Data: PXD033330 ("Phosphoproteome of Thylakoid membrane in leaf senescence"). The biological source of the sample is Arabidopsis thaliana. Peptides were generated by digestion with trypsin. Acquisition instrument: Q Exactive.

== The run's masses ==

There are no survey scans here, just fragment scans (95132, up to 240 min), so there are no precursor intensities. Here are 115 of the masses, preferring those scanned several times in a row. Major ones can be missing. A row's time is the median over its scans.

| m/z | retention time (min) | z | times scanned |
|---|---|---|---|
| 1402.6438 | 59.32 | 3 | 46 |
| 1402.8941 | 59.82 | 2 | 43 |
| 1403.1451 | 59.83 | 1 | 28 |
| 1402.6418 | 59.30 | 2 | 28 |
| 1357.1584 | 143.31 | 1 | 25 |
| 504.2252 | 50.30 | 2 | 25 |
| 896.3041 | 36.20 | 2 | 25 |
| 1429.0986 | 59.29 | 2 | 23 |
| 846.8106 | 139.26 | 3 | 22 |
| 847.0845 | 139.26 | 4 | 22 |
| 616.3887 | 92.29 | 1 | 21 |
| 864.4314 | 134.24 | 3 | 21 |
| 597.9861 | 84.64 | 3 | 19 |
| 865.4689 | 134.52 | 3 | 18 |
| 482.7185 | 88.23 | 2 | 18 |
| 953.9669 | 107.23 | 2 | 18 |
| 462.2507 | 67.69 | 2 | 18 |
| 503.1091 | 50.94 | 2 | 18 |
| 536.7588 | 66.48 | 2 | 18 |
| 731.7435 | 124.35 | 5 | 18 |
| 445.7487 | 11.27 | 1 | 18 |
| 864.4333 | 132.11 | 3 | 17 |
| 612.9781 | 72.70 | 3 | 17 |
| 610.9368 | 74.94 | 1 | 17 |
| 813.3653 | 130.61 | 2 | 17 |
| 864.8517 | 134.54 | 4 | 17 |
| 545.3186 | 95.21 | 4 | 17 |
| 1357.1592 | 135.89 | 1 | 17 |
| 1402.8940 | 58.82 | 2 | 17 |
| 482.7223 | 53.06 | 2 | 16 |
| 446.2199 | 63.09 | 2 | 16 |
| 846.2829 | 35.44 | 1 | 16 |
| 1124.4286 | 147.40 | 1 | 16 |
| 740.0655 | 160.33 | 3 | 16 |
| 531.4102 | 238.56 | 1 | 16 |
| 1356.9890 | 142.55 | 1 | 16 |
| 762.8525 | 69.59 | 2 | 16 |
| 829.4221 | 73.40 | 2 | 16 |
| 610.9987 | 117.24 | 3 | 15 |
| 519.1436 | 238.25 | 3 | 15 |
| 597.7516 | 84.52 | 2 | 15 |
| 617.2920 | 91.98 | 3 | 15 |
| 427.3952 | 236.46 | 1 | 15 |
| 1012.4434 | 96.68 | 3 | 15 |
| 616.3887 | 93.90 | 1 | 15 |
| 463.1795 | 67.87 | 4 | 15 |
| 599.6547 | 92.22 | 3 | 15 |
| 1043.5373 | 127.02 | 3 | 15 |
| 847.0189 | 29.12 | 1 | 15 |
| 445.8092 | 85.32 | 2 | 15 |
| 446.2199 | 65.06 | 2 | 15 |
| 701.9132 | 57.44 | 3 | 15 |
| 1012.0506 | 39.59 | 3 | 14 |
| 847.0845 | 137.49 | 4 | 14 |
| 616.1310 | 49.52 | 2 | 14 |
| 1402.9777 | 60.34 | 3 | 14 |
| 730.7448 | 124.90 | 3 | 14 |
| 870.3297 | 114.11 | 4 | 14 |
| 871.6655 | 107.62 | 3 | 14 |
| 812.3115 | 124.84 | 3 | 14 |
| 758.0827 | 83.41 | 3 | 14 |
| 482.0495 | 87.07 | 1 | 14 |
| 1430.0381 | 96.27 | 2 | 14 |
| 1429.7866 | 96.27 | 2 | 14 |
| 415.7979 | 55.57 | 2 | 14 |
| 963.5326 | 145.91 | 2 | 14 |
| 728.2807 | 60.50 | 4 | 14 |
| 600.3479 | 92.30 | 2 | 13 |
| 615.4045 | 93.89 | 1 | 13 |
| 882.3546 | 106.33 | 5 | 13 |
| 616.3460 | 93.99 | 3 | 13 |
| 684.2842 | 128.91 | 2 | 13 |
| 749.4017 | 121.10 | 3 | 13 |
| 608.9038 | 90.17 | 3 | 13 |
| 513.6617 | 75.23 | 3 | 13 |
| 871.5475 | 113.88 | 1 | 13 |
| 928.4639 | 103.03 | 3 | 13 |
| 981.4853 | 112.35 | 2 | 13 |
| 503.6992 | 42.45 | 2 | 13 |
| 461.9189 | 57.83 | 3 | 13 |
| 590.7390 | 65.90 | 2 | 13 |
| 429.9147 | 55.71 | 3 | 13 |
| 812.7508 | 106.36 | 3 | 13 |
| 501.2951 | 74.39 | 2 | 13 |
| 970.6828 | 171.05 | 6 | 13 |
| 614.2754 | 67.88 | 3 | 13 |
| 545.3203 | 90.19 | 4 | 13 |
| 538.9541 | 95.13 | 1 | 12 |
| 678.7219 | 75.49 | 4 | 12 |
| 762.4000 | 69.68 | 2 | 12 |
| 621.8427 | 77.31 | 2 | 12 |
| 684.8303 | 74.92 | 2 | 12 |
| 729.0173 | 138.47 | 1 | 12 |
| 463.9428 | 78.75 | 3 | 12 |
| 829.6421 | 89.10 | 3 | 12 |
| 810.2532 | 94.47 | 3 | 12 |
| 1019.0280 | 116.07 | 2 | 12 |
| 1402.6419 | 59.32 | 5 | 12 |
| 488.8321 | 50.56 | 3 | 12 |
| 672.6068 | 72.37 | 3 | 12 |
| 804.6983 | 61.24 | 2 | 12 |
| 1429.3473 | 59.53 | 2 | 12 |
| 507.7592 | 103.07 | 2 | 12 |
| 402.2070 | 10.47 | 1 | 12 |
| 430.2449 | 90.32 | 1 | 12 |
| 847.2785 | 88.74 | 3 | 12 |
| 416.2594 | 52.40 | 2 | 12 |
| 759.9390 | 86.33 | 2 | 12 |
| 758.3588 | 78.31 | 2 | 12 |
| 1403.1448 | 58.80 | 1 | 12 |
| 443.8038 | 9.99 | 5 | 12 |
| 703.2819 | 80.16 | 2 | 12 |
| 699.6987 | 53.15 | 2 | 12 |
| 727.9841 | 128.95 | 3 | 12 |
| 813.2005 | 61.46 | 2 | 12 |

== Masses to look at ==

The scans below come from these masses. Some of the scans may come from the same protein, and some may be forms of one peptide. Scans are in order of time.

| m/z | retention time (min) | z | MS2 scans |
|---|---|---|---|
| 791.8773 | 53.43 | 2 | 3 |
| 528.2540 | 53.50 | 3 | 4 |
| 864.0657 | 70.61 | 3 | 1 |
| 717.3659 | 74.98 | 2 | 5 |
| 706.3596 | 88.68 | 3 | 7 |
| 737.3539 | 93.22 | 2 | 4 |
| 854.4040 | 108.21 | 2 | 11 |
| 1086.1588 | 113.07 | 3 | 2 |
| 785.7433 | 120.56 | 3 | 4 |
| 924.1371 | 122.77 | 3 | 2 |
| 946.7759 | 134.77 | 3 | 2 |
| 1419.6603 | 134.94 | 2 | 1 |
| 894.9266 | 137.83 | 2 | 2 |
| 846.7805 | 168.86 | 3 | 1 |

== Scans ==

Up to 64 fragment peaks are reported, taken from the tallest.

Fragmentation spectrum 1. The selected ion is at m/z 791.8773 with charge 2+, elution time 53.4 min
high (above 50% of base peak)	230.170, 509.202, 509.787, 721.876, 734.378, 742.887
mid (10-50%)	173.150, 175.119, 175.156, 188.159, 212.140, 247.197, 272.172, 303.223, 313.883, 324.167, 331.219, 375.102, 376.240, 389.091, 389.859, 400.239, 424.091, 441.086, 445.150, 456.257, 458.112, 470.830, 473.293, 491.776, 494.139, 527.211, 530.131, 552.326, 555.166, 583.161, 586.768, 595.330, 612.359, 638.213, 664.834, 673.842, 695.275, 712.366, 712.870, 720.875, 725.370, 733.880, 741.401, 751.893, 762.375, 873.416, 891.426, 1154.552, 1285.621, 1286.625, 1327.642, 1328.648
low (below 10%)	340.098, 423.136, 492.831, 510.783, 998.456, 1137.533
Annotation: y1 at 175.119 | cleaved tag at 230.170 | y2 at 272.172 | a1 at 303.223 | b1 at 331.219 | b2-H2O at 400.239 | y5-NH3 at 595.330 | y5 at 612.359 | y6 at 741.401 | p-H3PO4++ at 742.887 | b6-H3PO4 at 873.416 | y10-H3PO4 at 1154.552
Top candidate: (+229.16)-TSQS(+79.97)EEPSRPR
Reliability: tentative, 50%
Alternatives: (+229.16)-TS(+79.97)QSEEPSRPR [tentative, 40%]; (+229.16)-TSQSEEPS(+79.97)RPR [speculative, 5%]
The peaks do not settle the modification site.
Protein: U1 small nuclear ribonucleoprotein 70 kDa (RNU1, Q42404)

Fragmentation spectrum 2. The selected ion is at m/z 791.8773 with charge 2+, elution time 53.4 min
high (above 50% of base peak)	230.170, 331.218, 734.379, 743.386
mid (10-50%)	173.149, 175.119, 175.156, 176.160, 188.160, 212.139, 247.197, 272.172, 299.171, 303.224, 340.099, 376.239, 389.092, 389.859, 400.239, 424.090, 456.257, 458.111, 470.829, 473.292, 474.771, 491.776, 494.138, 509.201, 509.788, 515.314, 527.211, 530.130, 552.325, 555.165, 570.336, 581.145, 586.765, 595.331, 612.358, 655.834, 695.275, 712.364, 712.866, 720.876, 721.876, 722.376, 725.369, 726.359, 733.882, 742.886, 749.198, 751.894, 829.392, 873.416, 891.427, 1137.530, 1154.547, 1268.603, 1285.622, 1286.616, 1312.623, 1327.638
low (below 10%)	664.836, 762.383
Annotation: y1 at 175.119 | cleaved tag at 230.170 | y2 at 272.172 | a1 at 303.224 | b1 at 331.218 | b2-H2O at 400.239 | b10-H3PO4++ at 655.834 | p-H3PO4++ at 742.886 | p-H3PO4++ isotope at 743.386 | b5 at 762.383 | b6-H2O at 873.416 | b6 at 891.427 | y10-H3PO4 at 1154.547
Top candidate: (+229.16)-TSQSEEPS(+79.97)RPR
Reliability: fair, 75%
Alternatives: (+229.16)-TSQS(+79.97)EEPSRPR [speculative, 15%]; (+229.16)-TS(+79.97)QSEEPSRPR [speculative, 10%]
The peaks do not settle the modification site.
Protein: U1 small nuclear ribonucleoprotein 70 kDa (RNU1, Q42404)

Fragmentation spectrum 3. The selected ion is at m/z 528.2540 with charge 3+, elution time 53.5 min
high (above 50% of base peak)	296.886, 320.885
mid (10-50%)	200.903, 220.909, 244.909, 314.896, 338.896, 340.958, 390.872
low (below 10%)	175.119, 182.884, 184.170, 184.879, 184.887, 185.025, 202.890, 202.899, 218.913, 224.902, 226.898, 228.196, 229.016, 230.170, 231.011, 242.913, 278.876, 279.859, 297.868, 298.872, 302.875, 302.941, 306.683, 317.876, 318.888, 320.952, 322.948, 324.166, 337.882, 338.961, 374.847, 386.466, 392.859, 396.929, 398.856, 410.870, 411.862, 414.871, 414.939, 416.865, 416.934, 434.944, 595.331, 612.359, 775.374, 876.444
Annotation: y1 at 175.119 | cleaved tag at 230.170 | y5++ at 306.683 | y5-NH3 at 595.331 | y5 at 612.359
Top candidate: (+229.16)-TSQS(+79.97)EEPSRPR
Reliability: speculative, 30%
Alternatives: (+229.16)-TS(+79.97)QSEEPSRPR [speculative, 20%]; (+229.16)-T(+79.97)SQSEEPSRPR [speculative, 10%]; other [tentative, 40%]
The peaks do not settle the modification site.
Protein: U1 small nuclear ribonucleoprotein 70 kDa (RNU1, Q42404), if the peptide is right

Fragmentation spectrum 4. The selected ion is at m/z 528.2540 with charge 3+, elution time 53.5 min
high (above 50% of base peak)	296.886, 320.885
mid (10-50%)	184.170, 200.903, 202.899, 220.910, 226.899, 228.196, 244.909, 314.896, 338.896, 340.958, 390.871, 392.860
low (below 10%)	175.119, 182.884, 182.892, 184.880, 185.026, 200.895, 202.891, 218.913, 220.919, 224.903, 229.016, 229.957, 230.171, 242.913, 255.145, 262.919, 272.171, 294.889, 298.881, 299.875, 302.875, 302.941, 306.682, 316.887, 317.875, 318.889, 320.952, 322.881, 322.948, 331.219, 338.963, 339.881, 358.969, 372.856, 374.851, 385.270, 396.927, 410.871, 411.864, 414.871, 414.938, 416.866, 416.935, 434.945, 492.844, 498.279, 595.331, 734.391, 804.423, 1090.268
Annotation: y1 at 175.119 | cleaved tag at 230.171 | y2-NH3 at 255.145 | y2 at 272.171 | y5++ at 306.682 | b1 at 331.219 | y4-NH3 at 498.279 | y5-NH3 at 595.331
Top candidate: (+229.16)-TS(+79.97)QSEEPSRPR
Reliability: tentative, 45%
Alternatives: (+229.16)-TSQS(+79.97)EEPSRPR [tentative, 45%]
The peaks do not settle the modification site.
Protein: U1 small nuclear ribonucleoprotein 70 kDa (RNU1, Q42404)

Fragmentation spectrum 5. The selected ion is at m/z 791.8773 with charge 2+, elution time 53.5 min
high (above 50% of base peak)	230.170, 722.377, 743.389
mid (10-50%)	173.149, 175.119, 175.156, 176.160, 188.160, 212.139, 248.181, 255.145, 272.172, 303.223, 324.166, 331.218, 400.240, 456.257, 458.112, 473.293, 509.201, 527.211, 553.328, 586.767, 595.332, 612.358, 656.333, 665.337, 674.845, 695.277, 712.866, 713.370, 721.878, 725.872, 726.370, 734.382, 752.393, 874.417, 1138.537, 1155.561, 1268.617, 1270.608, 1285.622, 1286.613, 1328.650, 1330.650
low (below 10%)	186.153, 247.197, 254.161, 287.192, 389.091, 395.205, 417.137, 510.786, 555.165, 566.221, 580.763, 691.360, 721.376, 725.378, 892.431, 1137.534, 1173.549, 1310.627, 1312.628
Annotation: y1 at 175.119 | cleaved tag at 230.170 | y2-H2O at 254.161 | y2-NH3 at 255.145 | y2 at 272.172 | a1 at 303.223 | b1 at 331.218 | b2-H2O at 400.240 | y5-NH3 at 595.332 | y5 at 612.358
Top candidate: (+229.16)-TSQS(+79.97)EEPSRPR
Reliability: tentative, 50%
Alternatives: (+229.16)-TS(+79.97)QSEEPSRPR [speculative, 35%]
The peaks do not settle the modification site.
Protein: U1 small nuclear ribonucleoprotein 70 kDa (RNU1, Q42404)

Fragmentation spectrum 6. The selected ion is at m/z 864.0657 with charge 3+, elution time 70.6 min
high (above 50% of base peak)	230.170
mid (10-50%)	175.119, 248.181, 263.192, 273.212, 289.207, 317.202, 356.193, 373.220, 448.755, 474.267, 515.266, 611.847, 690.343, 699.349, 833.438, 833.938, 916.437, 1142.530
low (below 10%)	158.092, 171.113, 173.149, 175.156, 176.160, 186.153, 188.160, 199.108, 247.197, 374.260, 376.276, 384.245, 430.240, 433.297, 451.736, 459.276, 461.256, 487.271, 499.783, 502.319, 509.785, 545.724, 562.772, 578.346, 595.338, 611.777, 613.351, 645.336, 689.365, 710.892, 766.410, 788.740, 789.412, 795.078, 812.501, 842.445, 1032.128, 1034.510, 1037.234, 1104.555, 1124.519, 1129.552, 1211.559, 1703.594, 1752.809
Annotation: y1-NH3 at 158.092 | y1 at 175.119 | cleaved tag at 230.170 | a1 at 289.207 | b1 at 317.202 | y3-NH3 at 356.193 | y3 at 373.220 | y4 at 474.267 | b3-CH4SO at 515.266 | y6 at 690.343 | y13-H3PO4++ at 833.438 | y13-H3PO4++ isotope at 833.938 | y8 at 916.437 | y10-H2O at 1124.519 | y10 at 1142.530 | y11-H3PO4 at 1211.559
Top candidate: (+229.16)-SM(+15.99)DM(+15.99)TPK(+229.16)S(+79.97)PEPESETPTR
Reliability: fair, 75%
Alternatives: (+229.16)-SM(+15.99)DM(+15.99)T(+79.97)PK(+229.16)SPEPESETPTR [speculative, 25%]
The peaks do not settle the modification site.
Protein: Zinc-finger homeodomain protein 9 (ZHD9, Q9LHF0)

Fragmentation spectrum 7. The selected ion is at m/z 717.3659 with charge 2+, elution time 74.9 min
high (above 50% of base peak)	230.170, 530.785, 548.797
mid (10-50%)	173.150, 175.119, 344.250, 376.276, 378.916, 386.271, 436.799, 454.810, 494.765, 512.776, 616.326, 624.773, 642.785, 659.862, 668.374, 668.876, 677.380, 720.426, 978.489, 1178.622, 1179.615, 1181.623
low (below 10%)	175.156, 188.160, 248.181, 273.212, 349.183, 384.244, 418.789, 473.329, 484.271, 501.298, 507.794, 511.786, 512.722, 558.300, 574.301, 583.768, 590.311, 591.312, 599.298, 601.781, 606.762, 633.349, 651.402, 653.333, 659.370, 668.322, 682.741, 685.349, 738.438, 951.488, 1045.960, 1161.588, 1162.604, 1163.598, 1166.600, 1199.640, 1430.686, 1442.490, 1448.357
Annotation: cleaved tag at 230.170 | y1 at 376.276 | b1 at 386.271 | b2-NH3 at 484.271 | b2 at 501.298 | b3-NH3 at 599.298 | b3 at 616.326 | y3 at 651.402 | p-H3PO4++ at 668.374 | p-H3PO4++ isotope at 668.876 | b4-H3PO4 at 685.349 | y4-H3PO4 at 720.426
Top candidate: (+229.16)-RDDS(+79.97)FQK(+229.16)
Reliability: good, 95%
Alternatives: -
Protein: RAF-like serine/threonine-protein kinase 24 (RAF24, O64768)

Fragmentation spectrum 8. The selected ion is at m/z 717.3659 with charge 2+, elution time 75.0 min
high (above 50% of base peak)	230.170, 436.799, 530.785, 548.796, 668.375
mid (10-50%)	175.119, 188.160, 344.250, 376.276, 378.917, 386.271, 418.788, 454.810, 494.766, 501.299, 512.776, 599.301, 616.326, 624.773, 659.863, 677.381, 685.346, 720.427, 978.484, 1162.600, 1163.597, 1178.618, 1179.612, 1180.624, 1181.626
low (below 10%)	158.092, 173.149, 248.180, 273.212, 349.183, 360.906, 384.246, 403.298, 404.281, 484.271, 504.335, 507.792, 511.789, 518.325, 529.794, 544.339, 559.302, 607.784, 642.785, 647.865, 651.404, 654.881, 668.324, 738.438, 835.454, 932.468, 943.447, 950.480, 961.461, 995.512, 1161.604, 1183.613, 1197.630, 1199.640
Same precursor as scan 7 and at about the same time. The peaks in common include scan 7's b1, b2, b3, y1 and y3.
Annotation: cleaved tag at 230.170 | y1 at 376.276 | b1 at 386.271 | b2-NH3 at 484.271 | b2 at 501.299 | y2 at 504.335 | b3-NH3 at 599.301 | b3 at 616.326 | y3 at 651.404 | p-H3PO4++ at 668.375 | b4-H3PO4 at 685.346 | y4-H3PO4 at 720.427 | y5-H3PO4 at 835.454 | y6-H3PO4 at 950.480
Top candidate: (+229.16)-RDDS(+79.97)FQK(+229.16)
Reliability: firm, 99%
Alternatives: -
Protein: RAF-like serine/threonine-protein kinase 24 (RAF24, O64768)

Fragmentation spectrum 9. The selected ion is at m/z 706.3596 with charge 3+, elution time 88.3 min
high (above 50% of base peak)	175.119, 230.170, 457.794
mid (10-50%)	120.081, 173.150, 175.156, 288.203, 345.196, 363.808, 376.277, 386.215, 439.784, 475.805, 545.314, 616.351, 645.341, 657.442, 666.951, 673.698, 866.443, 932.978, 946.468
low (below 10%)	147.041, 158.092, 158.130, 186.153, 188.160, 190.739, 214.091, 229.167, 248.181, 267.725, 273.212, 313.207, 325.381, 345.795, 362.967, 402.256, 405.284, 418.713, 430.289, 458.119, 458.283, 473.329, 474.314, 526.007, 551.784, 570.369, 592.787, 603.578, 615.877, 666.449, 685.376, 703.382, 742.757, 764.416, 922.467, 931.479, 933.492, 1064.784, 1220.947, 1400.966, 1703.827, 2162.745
Annotation: y1-NH3 at 158.092 | y1 at 175.119 | cleaved tag at 230.170 | y2 at 288.203 | b1 at 345.196 | a2 at 430.289 | b2 at 458.283 | b3 at 545.314 | b4 at 616.351 | p-H3PO4+++ at 673.698 | b5-H2O at 685.376 | b5 at 703.382 | b12-H3PO4++ at 866.443 | b7 at 946.468
Top candidate: (+229.16)-DLSASQDS(+79.97)TK(+229.16)EELR
Reliability: fair, 65%
Alternatives: (+229.16)-DLSASQDST(+79.97)K(+229.16)EELR [speculative, 35%]
The peaks do not settle the modification site.
Protein: Cation/H(+) antiporter 20 (CHX20, Q9M353)

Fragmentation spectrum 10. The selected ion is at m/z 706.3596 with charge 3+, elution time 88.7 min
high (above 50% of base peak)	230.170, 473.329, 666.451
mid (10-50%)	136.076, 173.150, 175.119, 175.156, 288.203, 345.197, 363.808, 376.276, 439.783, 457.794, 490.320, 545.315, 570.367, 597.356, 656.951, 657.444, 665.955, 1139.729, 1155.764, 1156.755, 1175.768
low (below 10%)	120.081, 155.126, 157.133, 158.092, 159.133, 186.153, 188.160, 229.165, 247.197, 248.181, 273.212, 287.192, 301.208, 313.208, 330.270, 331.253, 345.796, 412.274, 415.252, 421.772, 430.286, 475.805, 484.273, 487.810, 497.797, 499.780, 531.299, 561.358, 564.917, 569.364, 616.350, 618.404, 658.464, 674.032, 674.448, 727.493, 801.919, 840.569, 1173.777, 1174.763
Annotation: y1-NH3 at 158.092 | y1 at 175.119 | cleaved tag at 230.170 | y2 at 288.203 | b1 at 345.197 | a2 at 430.286 | b3 at 545.315 | b4 at 616.350 | b11-H3PO4++ at 801.919
Top candidate: (+229.16)-DLSASQDS(+79.97)TK(+229.16)EELR
Reliability: tentative, 40%
Alternatives: (+229.16)-DLSAS(+79.97)QDSTK(+229.16)EELR [speculative, 35%]; (+229.16)-DLSASQDST(+79.97)K(+229.16)EELR [speculative, 15%]
The peaks do not settle the modification site.
Protein: Cation/H(+) antiporter 20 (CHX20, Q9M353)

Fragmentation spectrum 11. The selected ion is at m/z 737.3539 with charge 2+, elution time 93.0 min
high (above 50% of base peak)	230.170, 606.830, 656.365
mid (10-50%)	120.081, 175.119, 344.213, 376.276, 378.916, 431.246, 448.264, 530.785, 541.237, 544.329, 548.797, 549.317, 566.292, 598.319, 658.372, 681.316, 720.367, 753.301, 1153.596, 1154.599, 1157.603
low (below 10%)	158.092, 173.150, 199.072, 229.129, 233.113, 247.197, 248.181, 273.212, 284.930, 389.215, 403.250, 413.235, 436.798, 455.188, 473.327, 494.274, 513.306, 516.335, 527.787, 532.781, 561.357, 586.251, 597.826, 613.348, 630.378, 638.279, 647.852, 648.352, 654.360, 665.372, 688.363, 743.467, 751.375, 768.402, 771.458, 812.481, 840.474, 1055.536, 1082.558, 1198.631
Annotation: cleaved tag at 230.170 | y2 at 233.113 | b1 at 344.213 | y3 at 389.215 | a2 at 403.250 | b2-H2O at 413.235 | b2 at 431.246 | a3 at 516.335 | b3 at 544.329 | a4 at 630.378 | b4 at 658.372 | p-H3PO4++ at 688.363 | a5 at 743.467 | b5 at 771.458 | b6-H3PO4 at 840.474
Top candidate: (+229.16)-NSLNIS(+79.97)M(+15.99)RDV
Reliability: firm, 99%
Alternatives: -
Protein: Calcium-dependent protein kinase 6 (CPK6, Q38872)

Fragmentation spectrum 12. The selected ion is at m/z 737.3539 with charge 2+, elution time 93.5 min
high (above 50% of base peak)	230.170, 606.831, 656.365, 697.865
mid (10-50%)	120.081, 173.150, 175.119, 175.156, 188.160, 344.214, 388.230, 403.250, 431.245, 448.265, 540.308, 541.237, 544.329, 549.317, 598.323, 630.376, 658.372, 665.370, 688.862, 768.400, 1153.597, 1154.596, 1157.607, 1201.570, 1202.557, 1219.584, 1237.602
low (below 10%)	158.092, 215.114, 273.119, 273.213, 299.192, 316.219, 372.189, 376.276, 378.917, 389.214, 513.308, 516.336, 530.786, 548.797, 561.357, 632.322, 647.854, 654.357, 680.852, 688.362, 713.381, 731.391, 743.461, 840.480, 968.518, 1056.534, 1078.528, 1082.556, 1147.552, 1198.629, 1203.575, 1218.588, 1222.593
Same precursor as scan 11 and at about the same time. The peaks in common include that scan's b1, b2, b3, b4 and y3.
Annotation: cleaved tag at 230.170 | a1 at 316.219 | b1 at 344.214 | y3-NH3 at 372.189 | y3 at 389.214 | a2 at 403.250 | b2 at 431.245 | a3 at 516.336 | b3 at 544.329 | a4 at 630.376 | b4 at 658.372 | p-H3PO4++ at 688.362 | b6-H3PO4 at 840.480
Top candidate: (+229.16)-NSLNIS(+79.97)M(+15.99)RDV
Reliability: firm, 99%
Alternatives: -
Protein: Calcium-dependent protein kinase 6 (CPK6, Q38872)

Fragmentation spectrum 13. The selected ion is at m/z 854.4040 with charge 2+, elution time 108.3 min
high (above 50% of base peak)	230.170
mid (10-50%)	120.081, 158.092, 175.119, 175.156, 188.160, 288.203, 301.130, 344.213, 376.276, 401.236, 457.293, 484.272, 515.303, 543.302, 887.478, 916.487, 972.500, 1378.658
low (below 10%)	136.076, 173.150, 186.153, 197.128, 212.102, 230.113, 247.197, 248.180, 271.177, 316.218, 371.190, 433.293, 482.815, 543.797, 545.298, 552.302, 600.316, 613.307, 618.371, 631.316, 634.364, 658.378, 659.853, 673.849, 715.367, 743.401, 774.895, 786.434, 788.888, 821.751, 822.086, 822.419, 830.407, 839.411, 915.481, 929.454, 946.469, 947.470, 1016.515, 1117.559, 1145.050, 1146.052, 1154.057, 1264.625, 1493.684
Annotation: Y immonium at 136.076 | y1-NH3 at 158.092 | y1 at 175.119 | cleaved tag at 230.170 | y2-NH3 at 271.177 | y2 at 288.203 | b3 at 515.303
Top candidate: (+229.16)-VADY(+79.97)S(+79.97)VGPLEIR
Reliability: tentative, 60%
Alternatives: other [tentative, 40%]
Protein: Indole-3-acetic acid-amido synthetase GH3.1 (AN1_LOCUS7878, A0A654ESY1), if the peptide is right

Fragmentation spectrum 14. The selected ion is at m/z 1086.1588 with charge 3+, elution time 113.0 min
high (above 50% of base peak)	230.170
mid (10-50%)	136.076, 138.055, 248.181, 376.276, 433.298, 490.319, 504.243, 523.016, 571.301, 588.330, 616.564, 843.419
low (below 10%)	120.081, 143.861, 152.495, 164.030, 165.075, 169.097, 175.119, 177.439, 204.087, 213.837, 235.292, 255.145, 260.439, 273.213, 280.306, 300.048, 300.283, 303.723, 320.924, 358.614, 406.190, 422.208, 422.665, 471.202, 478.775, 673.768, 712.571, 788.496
Annotation: F immonium at 120.081 | Y immonium at 136.076 | cleaved tag at 230.170 | y1 at 376.276 | b6-H3PO4++ at 422.208 | y2 at 433.298 | b6++ at 471.202 | y3 at 490.319 | b3-NH3 at 571.301 | b3 at 588.330 | b6-H3PO4 at 843.419
Top candidate: (+229.16)-RSDS(+79.97)GEYPAFEDSYGDGVYAYQGGK(+229.16)
Reliability: tentative, 40%
Alternatives: other [tentative, 60%]
Protein: Protein FREE1 (FREE1, Q9ASS2), if the peptide is right

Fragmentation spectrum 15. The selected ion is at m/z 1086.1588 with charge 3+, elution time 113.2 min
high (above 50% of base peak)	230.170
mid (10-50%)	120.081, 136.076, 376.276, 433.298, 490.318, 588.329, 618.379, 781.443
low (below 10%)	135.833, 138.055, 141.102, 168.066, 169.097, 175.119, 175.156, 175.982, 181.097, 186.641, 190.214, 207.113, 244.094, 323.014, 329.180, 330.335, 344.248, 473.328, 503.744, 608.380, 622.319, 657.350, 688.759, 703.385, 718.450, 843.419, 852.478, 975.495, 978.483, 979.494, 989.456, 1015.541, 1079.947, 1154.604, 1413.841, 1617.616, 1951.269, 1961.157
Annotation: F immonium at 120.081 | Y immonium at 136.076 | internal-PA-CO at 141.102 | internal-PA at 169.097 | cleaved tag at 230.170 | b4-H3PO4++ at 329.180 | y1 at 376.276 | y2 at 433.298 | y3 at 490.318 | b7-H3PO4++ at 503.744 | b3 at 588.329 | y4 at 618.379 | b4-H3PO4 at 657.350 | y5 at 781.443 | b6-H3PO4 at 843.419 | y6 at 852.478 | y7 at 1015.541 | y9-NH3 at 1154.604
Top candidate: (+229.16)-RSDS(+79.97)GEYPAFEDSYGDGVYAYQGGK(+229.16)
Reliability: good, 85%
Alternatives: other [speculative, 15%]
Protein: Protein FREE1 (FREE1, Q9ASS2)

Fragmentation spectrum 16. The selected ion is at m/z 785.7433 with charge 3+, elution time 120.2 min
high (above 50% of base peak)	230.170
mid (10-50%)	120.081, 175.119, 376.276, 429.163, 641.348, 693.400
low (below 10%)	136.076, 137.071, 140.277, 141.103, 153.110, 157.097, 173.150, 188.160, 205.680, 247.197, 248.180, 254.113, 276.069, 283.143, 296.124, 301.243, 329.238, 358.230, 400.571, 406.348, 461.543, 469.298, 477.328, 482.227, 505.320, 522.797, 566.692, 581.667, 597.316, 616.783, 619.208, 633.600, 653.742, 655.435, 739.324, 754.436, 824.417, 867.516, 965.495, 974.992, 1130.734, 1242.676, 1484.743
Annotation: cleaved tag at 230.170 | a1 at 301.243 | b1 at 329.238 | y1 at 376.276 | internal-PSED at 429.163 | b3-H3PO4 at 469.298 | y2 at 505.320 | b5-H3PO4 at 641.348 | y4 at 693.400 | b5 at 739.324 | b6-H3PO4 at 754.436 | b7-H3PO4 at 867.516 | b7 at 965.495
Top candidate: (+229.16)-VAS(+79.97)GDILPSEDAVVSTEK(+229.16)
Reliability: good, 90%
Alternatives: -
Protein: Oxysterol-binding protein-related protein 1D (ORP1D, Q9SAF0)

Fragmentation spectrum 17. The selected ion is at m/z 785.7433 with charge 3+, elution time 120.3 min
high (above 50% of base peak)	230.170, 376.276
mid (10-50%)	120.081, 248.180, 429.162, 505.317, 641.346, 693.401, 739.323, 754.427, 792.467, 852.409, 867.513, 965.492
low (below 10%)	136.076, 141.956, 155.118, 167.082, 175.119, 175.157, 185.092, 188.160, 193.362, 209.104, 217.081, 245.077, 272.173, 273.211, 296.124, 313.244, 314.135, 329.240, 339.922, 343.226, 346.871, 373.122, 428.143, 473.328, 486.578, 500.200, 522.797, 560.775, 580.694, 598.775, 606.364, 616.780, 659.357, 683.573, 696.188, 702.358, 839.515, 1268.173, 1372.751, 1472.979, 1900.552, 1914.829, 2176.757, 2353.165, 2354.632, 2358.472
Same precursor as scan 16 and at about the same time. Recurring here: scan 16's b1, b5, b7, y1, y2 and y4.
Annotation: internal-PS-H2O at 167.082 | internal-PS at 185.092 | internal-SE at 217.081 | cleaved tag at 230.170 | internal-ED at 245.077 | internal-PSE-H2O at 296.124 | internal-PSE at 314.135 | b1 at 329.240 | y1 at 376.276 | internal-PSED at 429.162 | internal-PSEDA at 500.200 | y2 at 505.317 | y3 at 606.364 | b5-H3PO4 at 641.346 | y4 at 693.401 | b5 at 739.323 | b6-H3PO4 at 754.427 | y5 at 792.467 | b6 at 852.409 | b7-H3PO4 at 867.513 | b7 at 965.492
Top candidate: (+229.16)-VAS(+79.97)GDILPSEDAVVSTEK(+229.16)
Reliability: firm, 99%
Alternatives: -
Protein: Oxysterol-binding protein-related protein 1D (ORP1D, Q9SAF0)

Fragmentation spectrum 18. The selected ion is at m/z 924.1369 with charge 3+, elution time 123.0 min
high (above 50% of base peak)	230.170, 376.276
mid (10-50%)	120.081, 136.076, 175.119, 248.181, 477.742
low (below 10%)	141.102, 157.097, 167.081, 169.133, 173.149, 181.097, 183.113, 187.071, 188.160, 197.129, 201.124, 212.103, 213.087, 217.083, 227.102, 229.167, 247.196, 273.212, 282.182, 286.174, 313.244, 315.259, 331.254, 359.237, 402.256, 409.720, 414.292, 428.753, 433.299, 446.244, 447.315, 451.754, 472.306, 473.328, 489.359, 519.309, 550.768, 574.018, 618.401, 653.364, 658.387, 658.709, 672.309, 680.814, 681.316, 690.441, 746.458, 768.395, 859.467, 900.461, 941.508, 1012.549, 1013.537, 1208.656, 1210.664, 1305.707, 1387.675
Annotation: F immonium at 120.081 | Y immonium at 136.076 | cleaved tag at 230.170 | a1 at 315.259 | y1 at 376.276 | y5++ at 402.256 | y2 at 489.359 | y4 at 690.441 | b4-H3PO4 at 768.395
Top candidate: (+229.16)-LS(+79.97)IY(+79.97)NTSFSGPIPNSISNLK(+229.16)
Reliability: speculative, 25%
Alternatives: (+229.16)-LSIY(+79.97)NT(+79.97)SFSGPIPNSISNLK(+229.16) [speculative, 20%]; (+229.16)-LSIY(+79.97)NTS(+79.97)FSGPIPNSISNLK(+229.16) [speculative, 15%]; (+229.16)-LSIY(+79.97)NTSFS(+79.97)GPIPNSISNLK(+229.16) [speculative, 10%]; other [speculative, 30%]
The peaks do not settle the modification site.
Protein: Uncharacterized protein (AN1_LOCUS3812, A0A654EG60), if the peptide is right

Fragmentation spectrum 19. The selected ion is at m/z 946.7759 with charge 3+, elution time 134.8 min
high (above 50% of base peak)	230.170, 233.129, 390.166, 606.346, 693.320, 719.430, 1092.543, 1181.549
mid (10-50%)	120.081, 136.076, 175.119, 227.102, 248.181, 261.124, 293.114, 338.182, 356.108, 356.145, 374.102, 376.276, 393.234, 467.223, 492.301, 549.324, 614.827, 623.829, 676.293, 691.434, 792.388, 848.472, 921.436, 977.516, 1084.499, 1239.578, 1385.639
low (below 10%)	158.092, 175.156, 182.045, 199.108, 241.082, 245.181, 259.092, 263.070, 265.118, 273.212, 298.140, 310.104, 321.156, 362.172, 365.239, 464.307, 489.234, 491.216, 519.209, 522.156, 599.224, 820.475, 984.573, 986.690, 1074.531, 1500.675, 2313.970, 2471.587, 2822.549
Annotation: F immonium at 120.081 | Y immonium at 136.076 | y1-NH3 at 158.092 | y1 at 175.119 | internal-PE-CO at 199.108 | internal-PE at 227.102 | cleaved tag at 230.170 | internal-PY-CO at 233.129 | internal-EE-H2O at 241.082 | internal-EE at 259.092 | internal-PY at 261.124 | internal-DM(+15.99) at 263.070 | internal-YE-CO at 265.118 | internal-YE at 293.114 | y2-NH3 at 321.156 | y2 at 338.182 | internal-PEE at 356.145 | a1 at 365.239 | internal-PYE at 390.166 | b1 at 393.234 | a2 at 464.307 | y3 at 467.223 | internal-PYEV at 489.234 | b2 at 492.301 | internal-PEEY at 519.209 | b3 at 549.324 | b4 at 606.346 | y5-NH3 at 676.293 | a5 at 691.434 | y5 at 693.320 | b5 at 719.430 | y6 at 792.388 | a6 at 820.475 | b6 at 848.472 | y7 at 921.436 | b7 at 977.516 | b8-H2O at 1074.531 | y8 at 1084.499 | b8 at 1092.543 | y9 at 1181.549 | b9 at 1239.578 | y11 at 1385.639 | y12 at 1500.675
Top candidate: (+229.16)-YVGGIEEDM(+15.99)VDGFPYEVPEEYR
Reliability: firm, 99%
Alternatives: -
Protein: Peptidyl-prolyl cis-trans isomerase CYP38, chloroplastic (CYP38, Q9SSA5)

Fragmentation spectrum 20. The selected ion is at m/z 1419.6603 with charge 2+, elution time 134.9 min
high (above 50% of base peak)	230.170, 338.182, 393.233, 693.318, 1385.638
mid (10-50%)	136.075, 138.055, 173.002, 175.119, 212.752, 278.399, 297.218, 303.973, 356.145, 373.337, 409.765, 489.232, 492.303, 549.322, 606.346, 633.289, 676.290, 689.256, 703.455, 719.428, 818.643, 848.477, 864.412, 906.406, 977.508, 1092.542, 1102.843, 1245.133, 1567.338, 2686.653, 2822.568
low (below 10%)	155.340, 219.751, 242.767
The same neutral mass as scan 19, at another charge and at about the same time. The peaks in common include scan 19's b5, b6, b7, b8, y1, y2, y5 and y11.
Annotation: Y immonium at 136.075 | y1 at 175.119 | cleaved tag at 230.170 | y2 at 338.182 | internal-PEE at 356.145 | b1 at 393.233 | internal-PYEV at 489.232 | b2 at 492.303 | b3 at 549.322 | b4 at 606.346 | y5-NH3 at 676.290 | y5 at 693.318 | b5 at 719.428 | b6 at 848.477 | b7 at 977.508 | b8 at 1092.542 | y11 at 1385.638
Top candidate: (+229.16)-YVGGIEEDM(+15.99)VDGFPYEVPEEYR
Reliability: firm, 99%
Alternatives: -
Protein: Peptidyl-prolyl cis-trans isomerase CYP38, chloroplastic (CYP38, Q9SSA5)

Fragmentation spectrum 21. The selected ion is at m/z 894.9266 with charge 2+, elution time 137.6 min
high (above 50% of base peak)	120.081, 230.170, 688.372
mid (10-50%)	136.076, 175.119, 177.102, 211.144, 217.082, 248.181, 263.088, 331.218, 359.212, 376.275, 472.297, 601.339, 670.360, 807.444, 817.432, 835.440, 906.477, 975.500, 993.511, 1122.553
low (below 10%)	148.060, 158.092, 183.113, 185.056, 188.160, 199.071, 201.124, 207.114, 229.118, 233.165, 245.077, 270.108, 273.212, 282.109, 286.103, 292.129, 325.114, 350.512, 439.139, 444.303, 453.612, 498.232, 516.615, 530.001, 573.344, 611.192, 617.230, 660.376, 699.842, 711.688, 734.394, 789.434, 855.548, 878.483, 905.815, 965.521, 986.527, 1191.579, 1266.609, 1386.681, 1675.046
Annotation: F immonium at 120.081 | y1 at 148.060 | internal-ES-H2O at 199.071 | internal-LD-CO at 201.124 | internal-ES at 217.082 | internal-LD at 229.118 | cleaved tag at 230.170 | y2-H2O at 245.077 | y2 at 263.088 | internal-SGF at 292.129 | a1 at 331.218 | b1 at 359.212 | a2 at 444.303 | b2 at 472.297 | a3 at 573.344 | b3 at 601.339 | a4 at 660.376 | b4-H2O at 670.360 | b4 at 688.372 | a5 at 807.444 | b5-H2O at 817.432 | b5 at 835.440 | a6 at 878.483 | b6 at 906.477 | a7 at 965.521 | b7-H2O at 975.500 | b7 at 993.511 | b8 at 1122.553 | b9-H2O at 1191.579 | b10 at 1266.609
Top candidate: (+229.16)-ELESFASESGFLDE
Reliability: firm, 99%
Alternatives: -
Protein: ATP-dependent Clp protease ATP-binding subunit CLPT2, chloroplastic (CLPT2, Q8GW78)

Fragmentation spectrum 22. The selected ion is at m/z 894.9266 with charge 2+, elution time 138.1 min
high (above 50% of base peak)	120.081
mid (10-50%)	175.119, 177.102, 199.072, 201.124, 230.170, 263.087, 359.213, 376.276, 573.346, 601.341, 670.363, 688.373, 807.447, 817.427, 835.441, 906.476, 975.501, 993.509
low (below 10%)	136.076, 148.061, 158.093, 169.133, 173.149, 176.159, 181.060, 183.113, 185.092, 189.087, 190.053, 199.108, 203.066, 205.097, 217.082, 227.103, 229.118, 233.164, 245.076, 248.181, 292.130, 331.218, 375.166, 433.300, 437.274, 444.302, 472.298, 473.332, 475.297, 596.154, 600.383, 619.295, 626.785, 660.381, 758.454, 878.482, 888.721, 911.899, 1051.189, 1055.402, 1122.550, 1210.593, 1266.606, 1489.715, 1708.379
The same precursor as scan 21. Recurring here: scan 21's b4, b5, b6, b7, b8, b10, y1 and y2.
Annotation: F immonium at 120.081 | y1 at 148.061 | internal-GF-CO at 177.102 | internal-ES-CO at 189.087 | internal-ES-H2O at 199.072 | internal-LD-CO at 201.124 | internal-GF at 205.097 | internal-ES at 217.082 | internal-LD at 229.118 | cleaved tag at 230.170 | y2-H2O at 245.076 | y2 at 263.087 | internal-SGF at 292.130 | a1 at 331.218 | b1 at 359.213 | a2 at 444.302 | b2 at 472.298 | a3 at 573.346 | b3 at 601.341 | a4 at 660.381 | b4-H2O at 670.363 | b4 at 688.373 | a5 at 807.447 | b5-H2O at 817.427 | b5 at 835.441 | a6 at 878.482 | b6 at 906.476 | b7-H2O at 975.501 | b7 at 993.509 | b8 at 1122.550 | b10 at 1266.606
Top candidate: (+229.16)-ELESFASESGFLDE
Reliability: firm, 99%
Alternatives: -
Protein: ATP-dependent Clp protease ATP-binding subunit CLPT2, chloroplastic (CLPT2, Q8GW78)

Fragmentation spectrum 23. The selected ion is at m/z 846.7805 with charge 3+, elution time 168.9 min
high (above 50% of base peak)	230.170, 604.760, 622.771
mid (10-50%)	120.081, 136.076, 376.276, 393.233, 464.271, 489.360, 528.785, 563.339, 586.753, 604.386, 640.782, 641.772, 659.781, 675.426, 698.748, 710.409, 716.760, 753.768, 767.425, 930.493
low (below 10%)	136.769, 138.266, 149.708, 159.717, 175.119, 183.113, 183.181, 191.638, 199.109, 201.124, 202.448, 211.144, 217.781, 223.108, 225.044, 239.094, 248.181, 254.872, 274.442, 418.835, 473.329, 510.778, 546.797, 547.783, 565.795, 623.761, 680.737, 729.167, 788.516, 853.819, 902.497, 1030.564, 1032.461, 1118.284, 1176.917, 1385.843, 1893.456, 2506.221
Annotation: F immonium at 120.081 | Y immonium at 136.076 | cleaved tag at 230.170 | y1 at 376.276 | b1 at 393.233 | b2 at 464.271 | y2 at 489.360 | b3 at 563.339 | y3 at 604.386 | y4 at 675.426 | b4 at 710.409 | b5 at 767.425 | y5 at 788.516 | a6 at 902.497 | b6 at 930.493
Top candidate: (+229.16)-YAVFGYVTDNEDFLADLK(+229.16)
Reliability: firm, 99%
Alternatives: -
Protein: Peptidyl-prolyl cis-trans isomerase CYP38, chloroplastic (CYP38, Q9SSA5)

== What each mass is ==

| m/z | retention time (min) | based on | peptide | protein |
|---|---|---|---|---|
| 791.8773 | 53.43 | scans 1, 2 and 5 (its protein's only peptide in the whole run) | (+229.16)-TSQSEEPS(+79.97)RPR (site uncertain) | RNU1 (rests on one peptide) |
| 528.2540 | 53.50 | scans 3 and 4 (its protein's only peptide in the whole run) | (+229.16)-TS(+79.97)QSEEPSRPR (site uncertain) | RNU1 (rests on one peptide) |
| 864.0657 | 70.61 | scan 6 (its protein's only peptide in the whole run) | (+229.16)-SM(+15.99)DM(+15.99)TPK(+229.16)S(+79.97)PEPESETPTR (site uncertain) | ZHD9 (rests on one peptide) |
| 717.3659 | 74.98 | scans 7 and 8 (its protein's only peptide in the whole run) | (+229.16)-RDDS(+79.97)FQK(+229.16) | RAF24 (rests on one peptide) |
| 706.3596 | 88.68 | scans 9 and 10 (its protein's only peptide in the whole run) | (+229.16)-DLSASQDS(+79.97)TK(+229.16)EELR (site uncertain) | CHX20 (rests on one peptide) |
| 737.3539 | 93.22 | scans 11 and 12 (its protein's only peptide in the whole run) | (+229.16)-NSLNIS(+79.97)M(+15.99)RDV | CPK6 (rests on one peptide) |
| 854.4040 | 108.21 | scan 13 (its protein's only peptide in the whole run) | (+229.16)-VADY(+79.97)S(+79.97)VGPLEIR (uncertain) | Indole-3-acetic acid-amido synthetase GH3.1 (A0A654ESY1), if the peptide is right (rests on one peptide) |
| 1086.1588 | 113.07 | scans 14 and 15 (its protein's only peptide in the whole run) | (+229.16)-RSDS(+79.97)GEYPAFEDSYGDGVYAYQGGK(+229.16) | FREE1 (rests on one peptide) |
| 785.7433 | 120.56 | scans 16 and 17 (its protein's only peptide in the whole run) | (+229.16)-VAS(+79.97)GDILPSEDAVVSTEK(+229.16) | ORP1D (rests on one peptide) |
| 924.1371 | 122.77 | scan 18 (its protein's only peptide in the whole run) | (+229.16)-LS(+79.97)IY(+79.97)NTSFSGPIPNSISNLK(+229.16) (only a guess) | Uncharacterized protein (A0A654EG60), if the peptide is right (rests on one peptide) |
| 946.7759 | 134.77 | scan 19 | (+229.16)-YVGGIEEDM(+15.99)VDGFPYEVPEEYR | CYP38 |
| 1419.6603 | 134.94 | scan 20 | (+229.16)-YVGGIEEDM(+15.99)VDGFPYEVPEEYR | CYP38 |
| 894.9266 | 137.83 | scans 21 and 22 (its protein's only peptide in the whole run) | (+229.16)-ELESFASESGFLDE | CLPT2 (rests on one peptide) |
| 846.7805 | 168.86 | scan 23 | (+229.16)-YAVFGYVTDNEDFLADLK(+229.16) | CYP38 |

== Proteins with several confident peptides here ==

- Scans 19, 20 and 23: 2 peptides of Peptidyl-prolyl cis-trans isomerase CYP38, chloroplastic (CYP38, Q9SSA5). These scans cover residues 209-230 and 394-411 of its 437 residues.